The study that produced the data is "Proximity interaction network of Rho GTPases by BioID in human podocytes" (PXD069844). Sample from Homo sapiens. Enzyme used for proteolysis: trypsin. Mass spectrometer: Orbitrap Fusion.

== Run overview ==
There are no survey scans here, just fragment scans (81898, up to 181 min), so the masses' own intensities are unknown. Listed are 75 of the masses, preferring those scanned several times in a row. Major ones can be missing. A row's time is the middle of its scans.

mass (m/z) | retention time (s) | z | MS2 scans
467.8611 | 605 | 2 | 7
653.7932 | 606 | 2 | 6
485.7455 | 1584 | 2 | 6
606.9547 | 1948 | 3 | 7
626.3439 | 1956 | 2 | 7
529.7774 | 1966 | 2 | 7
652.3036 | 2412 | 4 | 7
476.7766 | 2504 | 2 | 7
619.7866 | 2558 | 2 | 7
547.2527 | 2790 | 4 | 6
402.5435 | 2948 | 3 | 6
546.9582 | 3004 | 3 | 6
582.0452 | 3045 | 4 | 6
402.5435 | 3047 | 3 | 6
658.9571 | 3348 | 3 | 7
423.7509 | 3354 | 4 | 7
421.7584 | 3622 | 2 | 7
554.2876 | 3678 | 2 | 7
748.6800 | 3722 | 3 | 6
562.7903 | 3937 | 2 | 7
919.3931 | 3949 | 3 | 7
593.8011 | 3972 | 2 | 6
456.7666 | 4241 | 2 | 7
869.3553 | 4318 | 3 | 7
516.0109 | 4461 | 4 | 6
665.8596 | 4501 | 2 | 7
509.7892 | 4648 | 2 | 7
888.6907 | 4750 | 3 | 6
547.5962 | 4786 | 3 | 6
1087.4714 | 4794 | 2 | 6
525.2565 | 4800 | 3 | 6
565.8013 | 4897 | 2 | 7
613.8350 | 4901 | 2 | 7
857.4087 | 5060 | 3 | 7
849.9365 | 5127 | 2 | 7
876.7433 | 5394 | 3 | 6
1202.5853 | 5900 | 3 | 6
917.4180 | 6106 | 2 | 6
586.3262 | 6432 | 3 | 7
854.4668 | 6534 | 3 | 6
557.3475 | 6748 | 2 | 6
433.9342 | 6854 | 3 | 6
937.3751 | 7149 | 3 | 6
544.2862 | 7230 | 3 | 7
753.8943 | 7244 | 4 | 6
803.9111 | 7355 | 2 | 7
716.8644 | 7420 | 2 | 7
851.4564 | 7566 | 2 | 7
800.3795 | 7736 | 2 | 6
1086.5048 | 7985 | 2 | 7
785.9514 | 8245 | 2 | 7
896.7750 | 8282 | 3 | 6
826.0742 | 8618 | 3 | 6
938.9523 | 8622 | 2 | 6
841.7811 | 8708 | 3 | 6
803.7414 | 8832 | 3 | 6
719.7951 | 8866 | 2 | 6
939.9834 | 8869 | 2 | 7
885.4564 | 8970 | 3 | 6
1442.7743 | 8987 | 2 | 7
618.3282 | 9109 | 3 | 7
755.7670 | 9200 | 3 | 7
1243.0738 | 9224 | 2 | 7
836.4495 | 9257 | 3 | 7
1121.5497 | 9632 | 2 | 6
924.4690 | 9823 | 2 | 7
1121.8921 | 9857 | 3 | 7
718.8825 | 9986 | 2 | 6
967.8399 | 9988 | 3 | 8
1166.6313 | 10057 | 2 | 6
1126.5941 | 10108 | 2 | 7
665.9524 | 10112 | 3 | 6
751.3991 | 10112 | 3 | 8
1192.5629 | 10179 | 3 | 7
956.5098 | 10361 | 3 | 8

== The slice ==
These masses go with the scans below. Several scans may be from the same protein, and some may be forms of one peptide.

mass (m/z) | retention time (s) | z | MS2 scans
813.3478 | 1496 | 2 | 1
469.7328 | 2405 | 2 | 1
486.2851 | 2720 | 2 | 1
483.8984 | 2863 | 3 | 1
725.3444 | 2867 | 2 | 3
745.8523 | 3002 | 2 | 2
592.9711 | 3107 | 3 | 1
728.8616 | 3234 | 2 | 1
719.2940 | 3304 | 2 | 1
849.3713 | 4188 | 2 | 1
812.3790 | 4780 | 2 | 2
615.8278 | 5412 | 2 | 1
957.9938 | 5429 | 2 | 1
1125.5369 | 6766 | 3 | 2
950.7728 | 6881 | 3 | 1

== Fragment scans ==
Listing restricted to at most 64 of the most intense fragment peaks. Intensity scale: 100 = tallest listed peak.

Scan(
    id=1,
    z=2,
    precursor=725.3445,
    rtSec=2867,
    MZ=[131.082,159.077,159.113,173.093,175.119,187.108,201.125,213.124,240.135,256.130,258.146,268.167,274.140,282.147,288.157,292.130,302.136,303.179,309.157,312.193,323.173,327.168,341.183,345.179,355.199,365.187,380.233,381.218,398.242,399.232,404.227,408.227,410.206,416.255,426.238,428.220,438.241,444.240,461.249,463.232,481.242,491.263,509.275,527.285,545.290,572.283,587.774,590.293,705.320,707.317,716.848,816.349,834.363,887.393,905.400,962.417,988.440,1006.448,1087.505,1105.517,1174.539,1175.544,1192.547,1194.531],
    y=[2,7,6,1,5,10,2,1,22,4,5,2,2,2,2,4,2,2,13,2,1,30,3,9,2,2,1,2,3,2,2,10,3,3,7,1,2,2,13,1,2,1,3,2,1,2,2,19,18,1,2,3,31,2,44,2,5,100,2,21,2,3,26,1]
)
Fragment ions: 175.119 = y1 +R; 303.179 = y2 +Q; 404.227 = y3 +T; 461.249 = y4 +G; 590.293 = y5 +E; 705.320 = y6 +D; 834.363 = y7 +E; 905.400 = y8 +A; 1006.448 = y9 +T; 1105.517 = y10 +V; 1192.547 = y11 +S; 159.077 = b2 +AS; 258.146 = b3 +V; 345.179 = b4 +S; 545.290 = b6 +VT; 572.283 = y5-H2O; 816.349 = y7-H2O; 887.393 = y8-H2O; 988.440 = y9-H2O; 1087.505 = y10-H2O; 1174.539 = y11-H2O; 587.774 = y11-H2O++; 240.135 = b3-H2O; 327.168 = b4-H2O; 426.238 = b5-H2O; 527.285 = b6-H2O; 131.082 = a2; 159.113 = int SV-CO; 173.093 = int TA; 187.108 = int SV; 201.125 = int VT; 256.130 = int SVS-H2O; 274.140 = int SVS; 288.157 = int SVT; 302.136 = int TAE; 1175.544 = y11-H2O isotope
Putative peptide: ASVSVTAEDEGTQR (prob. 0.99)
Protein: Intercellular adhesion molecule 1 (ICAM1, P05362)

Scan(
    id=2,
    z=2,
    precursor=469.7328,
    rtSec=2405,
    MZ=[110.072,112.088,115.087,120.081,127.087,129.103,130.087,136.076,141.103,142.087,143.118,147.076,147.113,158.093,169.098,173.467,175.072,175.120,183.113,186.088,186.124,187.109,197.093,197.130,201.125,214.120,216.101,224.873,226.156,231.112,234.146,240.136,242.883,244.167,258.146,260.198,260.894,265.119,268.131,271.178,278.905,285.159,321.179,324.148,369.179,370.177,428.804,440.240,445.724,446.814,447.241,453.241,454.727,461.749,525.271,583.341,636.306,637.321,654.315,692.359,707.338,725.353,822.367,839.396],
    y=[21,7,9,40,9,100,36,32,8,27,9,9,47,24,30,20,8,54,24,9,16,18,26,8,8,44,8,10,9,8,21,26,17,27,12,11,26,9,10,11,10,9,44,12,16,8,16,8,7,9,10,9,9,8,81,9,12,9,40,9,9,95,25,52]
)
Fragment ions: 147.113 = y1 +K; 234.146 = y2 +S; 321.179 = y3 +S; 525.271 = y5 +GF; 654.315 = y6 +E; 725.353 = y7 +A; 839.396 = y8 +N; 214.120 = b2 +VN; 285.159 = b3 +A; 129.103 = y1-H2O; 130.087 = y1-NH3; 636.306 = y6-H2O; 707.338 = y7-H2O; 822.367 = y8-NH3; 197.093 = b2-NH3; 268.131 = b3-NH3; 186.124 = a2; 147.076 = int SS-CO; 158.093 = int NA-CO; 175.072 = int SS; 186.088 = int NA; 120.081 = F immonium
Putative peptide: VNAEGFSSK (prob. 0.99)
Protein: Actin remodeling regulator NHS (NHS, Q6T4R5)

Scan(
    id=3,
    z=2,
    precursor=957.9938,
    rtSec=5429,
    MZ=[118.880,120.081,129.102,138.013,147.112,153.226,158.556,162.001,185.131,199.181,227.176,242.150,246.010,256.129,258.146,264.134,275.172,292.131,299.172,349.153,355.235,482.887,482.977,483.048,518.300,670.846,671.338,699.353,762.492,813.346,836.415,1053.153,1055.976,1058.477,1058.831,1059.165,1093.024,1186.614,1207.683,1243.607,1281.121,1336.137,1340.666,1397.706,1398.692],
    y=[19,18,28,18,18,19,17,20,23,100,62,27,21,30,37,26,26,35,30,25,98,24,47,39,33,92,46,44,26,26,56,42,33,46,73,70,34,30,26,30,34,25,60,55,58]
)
Fragment ions: 147.112 = y1 +K; 275.172 = y2 +Q; 1186.614 = y10; 1243.607 = y11 +G; 1340.666 = y12 +P; 670.846 = y12++; 1397.706 = y13 +G; 699.353 = y13++; 227.176 = b2 +II; 355.235 = b3 +Q; 518.300 = b4 +Y; 129.102 = y1-H2O; 258.146 = y2-NH3; 199.181 = a2; 349.153 = int QYG
Putative peptide: IIQYGPGPDETLEQVQK (prob. 0.99)
Protein: Actin remodeling regulator NHS (NHS, Q6T4R5)

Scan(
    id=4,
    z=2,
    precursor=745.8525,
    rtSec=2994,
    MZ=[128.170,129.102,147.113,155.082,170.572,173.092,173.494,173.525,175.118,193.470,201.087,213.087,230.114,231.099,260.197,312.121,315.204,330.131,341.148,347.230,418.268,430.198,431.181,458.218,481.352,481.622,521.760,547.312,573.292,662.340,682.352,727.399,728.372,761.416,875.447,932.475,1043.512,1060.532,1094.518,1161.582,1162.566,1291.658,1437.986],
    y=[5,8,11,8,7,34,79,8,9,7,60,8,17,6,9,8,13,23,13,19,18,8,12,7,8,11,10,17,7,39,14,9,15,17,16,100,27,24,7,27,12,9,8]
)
Fragment ions: 147.113 = y1 +K; 260.197 = y2 +L; 347.230 = y3 +S; 418.268 = y4 +A; 547.312 = y5 +E; 662.340 = y6 +D; 761.416 = y7 +V; 875.447 = y8 +N; 932.475 = y9 +G; 1060.532 = y10 +Q; 1161.582 = y11 +T; 201.087 = b2 +AE; 330.131 = b3 +E; 431.181 = b4 +T; 129.102 = y1-H2O; 1043.512 = y10-NH3; 521.760 = y10-H2O++; 312.121 = b3-H2O; 173.092 = a2; 213.087 = int ET-H2O; 230.114 = int TQ; 231.099 = int ET
Putative peptide: AEETQGNVDEASLK (prob. 0.99)
Protein: Actin remodeling regulator NHS (NHS, Q6T4R5)

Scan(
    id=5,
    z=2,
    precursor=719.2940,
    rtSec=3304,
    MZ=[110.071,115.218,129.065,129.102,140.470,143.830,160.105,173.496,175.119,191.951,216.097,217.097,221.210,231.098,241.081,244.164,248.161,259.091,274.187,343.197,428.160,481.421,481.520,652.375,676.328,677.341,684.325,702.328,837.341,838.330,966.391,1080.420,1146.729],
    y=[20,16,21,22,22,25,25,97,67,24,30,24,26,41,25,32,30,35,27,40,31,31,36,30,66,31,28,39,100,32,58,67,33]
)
Fragment ions: 175.119 = y1 +R; 676.328 = y6; 837.341 = y7 +C[Carboxymethyl]; 966.391 = y8 +E; 1080.420 = y9 +N; 259.091 = b2 +EE; 241.081 = b2-H2O; 231.098 = a2
Putative peptide: EEVNEC[Carboxymethyl]GESIDR (prob. 0.99)
Protein: Pleckstrin homology domain-containing family A member 1 (PLEKHA1, Q9HB21)

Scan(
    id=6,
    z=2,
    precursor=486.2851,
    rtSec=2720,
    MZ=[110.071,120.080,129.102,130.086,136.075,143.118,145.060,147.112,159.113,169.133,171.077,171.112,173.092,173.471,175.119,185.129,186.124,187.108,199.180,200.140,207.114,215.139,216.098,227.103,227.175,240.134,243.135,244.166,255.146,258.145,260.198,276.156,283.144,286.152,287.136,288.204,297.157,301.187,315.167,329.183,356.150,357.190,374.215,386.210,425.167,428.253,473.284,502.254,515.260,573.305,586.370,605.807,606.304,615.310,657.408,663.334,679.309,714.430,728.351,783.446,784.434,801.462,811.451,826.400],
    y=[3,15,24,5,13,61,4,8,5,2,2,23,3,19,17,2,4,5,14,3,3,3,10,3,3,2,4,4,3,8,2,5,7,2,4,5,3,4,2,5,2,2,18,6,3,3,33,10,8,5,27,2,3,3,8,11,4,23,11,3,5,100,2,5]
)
Fragment ions: 175.119 = y1 +R; 374.215 = y3 +AQ; 473.284 = y4 +V; 586.370 = y5 +I; 657.408 = y6 +A; 714.430 = y7 +G; 801.462 = y8 +S; 171.112 = b2 +AV; 258.145 = b3 +S; 315.167 = b4 +G; 386.210 = b5 +A; 286.152 = y2-NH3; 357.190 = y3-NH3; 783.446 = y8-H2O; 784.434 = y8-NH3; 240.134 = b3-H2O; 297.157 = b4-H2O; 143.118 = a2; 145.060 = int SG; 159.113 = int VS-CO; 185.129 = int AI; 187.108 = int VS; 216.098 = int SGA; 329.183 = int SGAI
Putative peptide: AVSGAIVAQR (prob. 0.99)
Protein: Pleckstrin homology domain-containing family A member 1 (PLEKHA1, Q9HB21)

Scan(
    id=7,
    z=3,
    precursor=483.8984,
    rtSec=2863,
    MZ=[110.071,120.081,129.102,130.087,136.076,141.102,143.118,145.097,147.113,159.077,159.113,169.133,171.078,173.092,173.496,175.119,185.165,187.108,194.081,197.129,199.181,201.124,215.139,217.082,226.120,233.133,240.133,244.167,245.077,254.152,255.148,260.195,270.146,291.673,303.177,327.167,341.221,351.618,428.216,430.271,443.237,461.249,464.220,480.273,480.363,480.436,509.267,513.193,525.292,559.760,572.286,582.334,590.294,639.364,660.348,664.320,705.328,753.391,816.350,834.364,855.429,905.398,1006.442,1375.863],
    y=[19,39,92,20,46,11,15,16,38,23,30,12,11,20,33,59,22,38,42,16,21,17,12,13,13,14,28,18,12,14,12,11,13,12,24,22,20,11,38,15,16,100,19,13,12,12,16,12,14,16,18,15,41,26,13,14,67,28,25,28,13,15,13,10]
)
Same neutral mass as scan 1, at another charge and at about the same time. The peaks in common include scan 1's y1, y2, y4, y5, y6, y7, y8 and y9.
Fragment ions: 175.119 = y1 +R; 303.177 = y2 +Q; 461.249 = y4 +GT; 590.294 = y5 +E; 705.328 = y6 +D; 834.364 = y7 +E; 905.398 = y8 +A; 1006.442 = y9 +T; 159.077 = b2 +AS; 443.237 = y4-H2O; 572.286 = y5-H2O; 816.350 = y7-H2O; 240.133 = b3-H2O; 327.167 = b4-H2O
Putative peptide: ASVSVTAEDEGTQR (prob. 0.99)
Protein: Intercellular adhesion molecule 1 (ICAM1, P05362)

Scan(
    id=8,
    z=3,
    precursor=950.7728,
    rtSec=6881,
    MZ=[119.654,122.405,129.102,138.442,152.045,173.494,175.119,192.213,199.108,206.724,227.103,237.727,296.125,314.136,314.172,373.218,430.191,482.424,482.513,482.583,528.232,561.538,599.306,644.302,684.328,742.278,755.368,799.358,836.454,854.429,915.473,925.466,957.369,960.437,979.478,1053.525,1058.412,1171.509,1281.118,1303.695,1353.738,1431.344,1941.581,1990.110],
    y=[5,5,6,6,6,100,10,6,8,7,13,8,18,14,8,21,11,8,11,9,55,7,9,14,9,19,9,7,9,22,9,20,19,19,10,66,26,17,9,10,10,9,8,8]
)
Fragment ions: 175.119 = y1 +R; 373.218 = y3 +PT; 742.278 = y6 +SDS[Phospho]; 957.369 = y8 +SQ; 1058.412 = y9 +T; 1171.509 = y10 +I; 755.368 = b8; 854.429 = b9 +V; 925.466 = b10 +A; 1053.525 = b11 +Q; 644.302 = y6-H3PO4; 960.437 = y9-H3PO4; 199.108 = int PT; 227.103 = int PE; 296.125 = int PES-H2O; 314.136 = int PES; 314.172 = int VDV; 528.232 = int PESVD
Putative peptide: APSAGLEEVAQPESVDVITSQSDS[Phospho]PTR (prob. 0.80); else APSAGLEEVAQPESVDVITSQS[Phospho]DSPTR (prob. 0.10)
Protein: Actin remodeling regulator NHS (NHS, Q6T4R5)

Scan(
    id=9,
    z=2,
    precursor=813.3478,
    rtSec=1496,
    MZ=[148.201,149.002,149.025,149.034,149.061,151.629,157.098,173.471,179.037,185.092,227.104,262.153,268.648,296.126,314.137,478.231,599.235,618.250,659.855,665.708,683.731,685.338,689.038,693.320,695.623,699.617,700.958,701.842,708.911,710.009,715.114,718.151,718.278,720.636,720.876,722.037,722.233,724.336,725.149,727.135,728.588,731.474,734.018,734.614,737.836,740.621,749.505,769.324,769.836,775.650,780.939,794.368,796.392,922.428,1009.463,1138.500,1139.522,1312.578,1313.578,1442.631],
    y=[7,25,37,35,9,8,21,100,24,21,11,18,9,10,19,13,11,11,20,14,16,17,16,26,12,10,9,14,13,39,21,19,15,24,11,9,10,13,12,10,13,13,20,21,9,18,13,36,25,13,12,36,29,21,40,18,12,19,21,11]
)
Fragment ions: 262.153 = y2 +SR; 478.231 = y4 +SE; 693.320 = y6 +SQ; 794.368 = y7 +T; 922.428 = y8 +Q; 1009.463 = y9 +S; 1138.500 = y10 +E; 1312.578 = y12 +SS; 769.836 = y14++ +PE; 185.092 = b2 +SP; 314.137 = b3 +E; 296.126 = b3-H2O; 599.235 = b6-H2O; 157.098 = a2; 1313.578 = y12 isotope
Putative peptide: SPESSESQTSQSESR (prob. 0.99)
Protein: Actin remodeling regulator NHS (NHS, Q6T4R5)

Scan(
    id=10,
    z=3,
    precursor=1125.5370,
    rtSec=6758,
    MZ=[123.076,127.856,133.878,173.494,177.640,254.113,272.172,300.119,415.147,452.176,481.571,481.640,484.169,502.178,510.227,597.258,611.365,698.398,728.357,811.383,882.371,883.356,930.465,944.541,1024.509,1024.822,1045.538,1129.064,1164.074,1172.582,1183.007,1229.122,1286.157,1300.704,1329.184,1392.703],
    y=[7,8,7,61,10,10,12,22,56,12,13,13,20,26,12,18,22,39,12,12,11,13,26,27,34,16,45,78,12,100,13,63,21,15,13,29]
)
Fragment ions: 272.172 = y2 +PR; 611.365 = y5 +PNK; 698.398 = y6 +S; 944.541 = y8 +FV; 1300.704 = y12; 1129.064 = y21++; 1172.582 = y22++ +S; 1229.122 = y23++ +I; 1329.184 = y25++ +SI; 1024.509 = y29+++; 1164.074 = y22-NH3++; 300.119 = int PSD; 415.147 = int PSDD; 502.178 = int PSDDS
Putative peptide: ESSPSDDSIISPLSEDSQAEAEGVFVSPNKPR (prob. 0.90)
Protein: Actin remodeling regulator NHS (NHS, Q6T4R5)

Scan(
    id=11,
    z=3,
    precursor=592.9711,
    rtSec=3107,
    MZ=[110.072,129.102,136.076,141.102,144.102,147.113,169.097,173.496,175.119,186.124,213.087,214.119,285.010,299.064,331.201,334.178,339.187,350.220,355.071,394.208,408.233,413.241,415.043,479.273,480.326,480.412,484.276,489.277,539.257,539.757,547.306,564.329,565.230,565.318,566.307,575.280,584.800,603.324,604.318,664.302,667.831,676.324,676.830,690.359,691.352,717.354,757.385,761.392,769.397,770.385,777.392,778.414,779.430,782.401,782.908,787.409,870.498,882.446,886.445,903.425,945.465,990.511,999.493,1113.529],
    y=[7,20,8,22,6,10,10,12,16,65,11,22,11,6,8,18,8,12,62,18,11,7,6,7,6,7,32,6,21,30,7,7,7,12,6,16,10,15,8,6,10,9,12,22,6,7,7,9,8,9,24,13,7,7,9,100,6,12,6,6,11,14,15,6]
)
Fragment ions: 175.119 = y1 +R; 489.277 = y4 +TVN; 603.324 = y5 +N; 690.359 = y6 +S; 787.409 = y7 +P; 394.208 = y7++; 999.493 = y9 +PD; 1113.529 = y10 +N; 676.324 = y12++ +HT; 782.401 = y14++ +IV; 214.119 = b2 +NV; 778.414 = b7; 990.511 = b9 +PD; 769.397 = y7-H2O; 770.385 = y7-NH3; 717.354 = y13-NH3++; 761.392 = b7-NH3; 186.124 = a2; 213.087 = int PD; 350.220 = int IVH; 110.072 = H immonium; 676.830 = y12++ isotope; 782.908 = y14++ isotope
Putative peptide: NVIVHTNPDPSNTVNR (prob. 0.99)
Protein: Actin remodeling regulator NHS (NHS, Q6T4R5)

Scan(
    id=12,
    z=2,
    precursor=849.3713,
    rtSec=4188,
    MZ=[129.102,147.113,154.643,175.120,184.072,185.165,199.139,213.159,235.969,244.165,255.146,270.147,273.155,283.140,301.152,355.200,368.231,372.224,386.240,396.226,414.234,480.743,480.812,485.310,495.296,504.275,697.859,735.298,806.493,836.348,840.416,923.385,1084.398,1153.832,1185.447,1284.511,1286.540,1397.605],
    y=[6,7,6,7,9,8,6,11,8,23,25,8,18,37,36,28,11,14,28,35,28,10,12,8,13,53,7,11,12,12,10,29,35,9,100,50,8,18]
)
Fragment ions: 147.113 = y1 +K; 244.165 = y2 +P; 372.224 = y3 +Q; 735.298 = y6 +SC[Carboxymethyl]D; 836.348 = y7 +T; 923.385 = y8 +S; 1084.398 = y9 +C[Carboxymethyl]; 1185.447 = y10 +T; 1284.511 = y11 +V; 1397.605 = y12 +L; 301.152 = b4; 414.234 = b5 +L; 129.102 = y1-H2O; 355.200 = y3-NH3; 184.072 = b3-H2O; 283.140 = b4-H2O; 396.226 = b5-H2O; 495.296 = b6-H2O; 273.155 = a4; 386.240 = a5; 185.165 = int VL-CO; 213.159 = int VL
Putative peptide: GGSVLVTC[Carboxymethyl]STSC[Carboxymethyl]DQPK (prob. 0.99)
Protein: Intercellular adhesion molecule 1 (ICAM1, P05362)

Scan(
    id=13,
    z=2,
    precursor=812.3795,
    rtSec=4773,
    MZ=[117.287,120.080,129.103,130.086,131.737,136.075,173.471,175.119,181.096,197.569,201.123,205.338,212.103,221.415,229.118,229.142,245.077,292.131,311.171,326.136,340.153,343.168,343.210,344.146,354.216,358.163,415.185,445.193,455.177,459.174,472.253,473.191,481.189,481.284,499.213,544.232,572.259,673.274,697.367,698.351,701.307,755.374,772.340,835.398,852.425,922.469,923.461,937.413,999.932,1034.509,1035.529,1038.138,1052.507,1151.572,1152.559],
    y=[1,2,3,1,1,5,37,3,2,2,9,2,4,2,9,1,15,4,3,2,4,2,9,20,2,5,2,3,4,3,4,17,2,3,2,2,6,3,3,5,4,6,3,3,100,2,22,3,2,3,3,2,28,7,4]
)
Fragment ions: 175.119 = y1 +R; 343.210 = y3 +PA; 472.253 = y4 +E; 698.351 = y6 +PE; 755.374 = y7 +G; 852.425 = y8 +P; 923.461 = y9 +A; 1052.507 = y10 +E; 1151.572 = y11 +V; 229.118 = b2 +DL; 344.146 = b3 +D; 473.191 = b4 +E; 572.259 = b5 +V; 701.307 = b6 +E; 772.340 = b7 +A; 835.398 = y8-NH3; 326.136 = b3-H2O; 455.177 = b4-H2O; 201.123 = a2; 445.193 = a4; 245.077 = int DE; 340.153 = int LDE-H2O; 358.163 = int LDE
Putative peptide: DLDEVEAPGPEEPAR (prob. 0.99)
Protein: Actin remodeling regulator NHS (NHS, Q6T4R5)

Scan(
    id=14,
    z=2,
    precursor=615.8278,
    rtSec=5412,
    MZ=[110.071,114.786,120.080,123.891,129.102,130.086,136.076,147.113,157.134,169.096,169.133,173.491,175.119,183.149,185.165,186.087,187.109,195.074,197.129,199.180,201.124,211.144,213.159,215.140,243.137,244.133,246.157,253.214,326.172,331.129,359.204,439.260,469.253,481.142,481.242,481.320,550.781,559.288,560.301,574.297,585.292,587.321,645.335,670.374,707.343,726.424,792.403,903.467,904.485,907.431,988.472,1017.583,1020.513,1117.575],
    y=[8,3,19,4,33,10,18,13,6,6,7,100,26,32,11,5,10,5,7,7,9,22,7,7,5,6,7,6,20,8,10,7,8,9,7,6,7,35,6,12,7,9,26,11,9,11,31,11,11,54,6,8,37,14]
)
Fragment ions: 175.119 = y1 +R; 359.204 = y3 +PS; 574.297 = y5 +NT; 645.335 = y6 +A; 792.403 = y7 +F; 907.431 = y8 +D; 1020.513 = y9 +L; 1117.575 = y10 +P; 559.288 = y10++; 211.144 = b2 +LP; 439.260 = b4 +LD; 550.781 = y10-NH3++; 183.149 = a2; 186.087 = int AN; 326.172 = int PLD; 120.080 = F immonium
Putative peptide: LPLDFANTPSR (prob. 0.99)
Protein: Actin remodeling regulator NHS (NHS, Q6T4R5)

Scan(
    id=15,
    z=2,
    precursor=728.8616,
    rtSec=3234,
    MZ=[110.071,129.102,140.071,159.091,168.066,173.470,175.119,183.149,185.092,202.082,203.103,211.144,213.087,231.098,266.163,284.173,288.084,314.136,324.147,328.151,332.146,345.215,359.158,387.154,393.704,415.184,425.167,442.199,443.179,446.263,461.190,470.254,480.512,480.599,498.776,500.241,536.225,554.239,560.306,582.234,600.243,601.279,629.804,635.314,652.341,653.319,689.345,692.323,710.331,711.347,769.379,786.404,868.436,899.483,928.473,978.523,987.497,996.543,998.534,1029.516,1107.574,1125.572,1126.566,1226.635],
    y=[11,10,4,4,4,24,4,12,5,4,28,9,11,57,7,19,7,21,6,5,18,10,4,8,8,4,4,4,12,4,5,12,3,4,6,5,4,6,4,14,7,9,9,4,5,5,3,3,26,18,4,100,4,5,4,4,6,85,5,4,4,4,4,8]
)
Fragment ions: 345.215 = y3 +PTK; 446.263 = y4 +T; 560.306 = y5 +N; 689.345 = y6 +E; 786.404 = y7 +P; 393.704 = y7++; 899.483 = y8 +I; 996.543 = y9 +P; 498.776 = y9++; 1125.572 = y10 +E; 1226.635 = y11 +T; 231.098 = b2 +TE; 332.146 = b3 +T; 461.190 = b4 +E; 129.102 = y1-H2O; 769.379 = y7-NH3; 978.523 = y9-H2O; 1107.574 = y10-H2O; 213.087 = b2-H2O; 314.136 = b3-H2O; 443.179 = b4-H2O; 653.319 = b6-H2O; 203.103 = a2; 183.149 = int PI-CO; 211.144 = int PI; 328.151 = int TEP; 1126.566 = y10 isotope
Putative peptide: TETEPIPENTPTK (prob. 0.99)
Protein: Actin remodeling regulator NHS (NHS, Q6T4R5)

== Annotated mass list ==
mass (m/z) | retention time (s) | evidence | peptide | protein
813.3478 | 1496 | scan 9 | SPESSESQTSQSESR | NHS
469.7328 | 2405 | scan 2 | VNAEGFSSK | NHS
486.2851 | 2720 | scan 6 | AVSGAIVAQR | PLEKHA1
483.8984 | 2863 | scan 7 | ASVSVTAEDEGTQR | ICAM1
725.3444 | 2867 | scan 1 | ASVSVTAEDEGTQR | ICAM1
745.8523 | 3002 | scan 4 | AEETQGNVDEASLK | NHS
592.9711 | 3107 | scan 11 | NVIVHTNPDPSNTVNR | NHS
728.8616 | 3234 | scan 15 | TETEPIPENTPTK | NHS
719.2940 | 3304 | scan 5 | EEVNEC[Carboxymethyl]GESIDR | PLEKHA1
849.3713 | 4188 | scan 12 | GGSVLVTC[Carboxymethyl]STSC[Carboxymethyl]DQPK | ICAM1
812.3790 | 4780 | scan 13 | DLDEVEAPGPEEPAR | NHS
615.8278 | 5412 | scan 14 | LPLDFANTPSR | NHS
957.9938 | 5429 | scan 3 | IIQYGPGPDETLEQVQK | NHS
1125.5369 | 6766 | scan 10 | ESSPSDDSIISPLSEDSQAEAEGVFVSPNKPR | NHS
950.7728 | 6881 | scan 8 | APSAGLEEVAQPESVDVITSQSDS[Phospho]PTR (site uncertain) | NHS

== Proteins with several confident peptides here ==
- Scans 1, 7 and 12: 2 peptides of Intercellular adhesion molecule 1 (ICAM1, P05362). These scans cover residues 41-56 and 274-287 of its 532 residues.
- Scans 2, 3, 4, 8, 9, 10, 11, 13, 14 and 15: 10 peptides of Actin remodeling regulator NHS (NHS, Q6T4R5). These scans cover residues 45-59, 425-440, 890-900, 980-994, 1253-1265, 1289-1332, 1394-1439 and 1583-1591 of its 1651 residues.
- Scans 5 and 6: 2 peptides of Pleckstrin homology domain-containing family A member 1 (PLEKHA1, Q9HB21). These scans cover residues 158-169 and 283-292 of its 404 residues.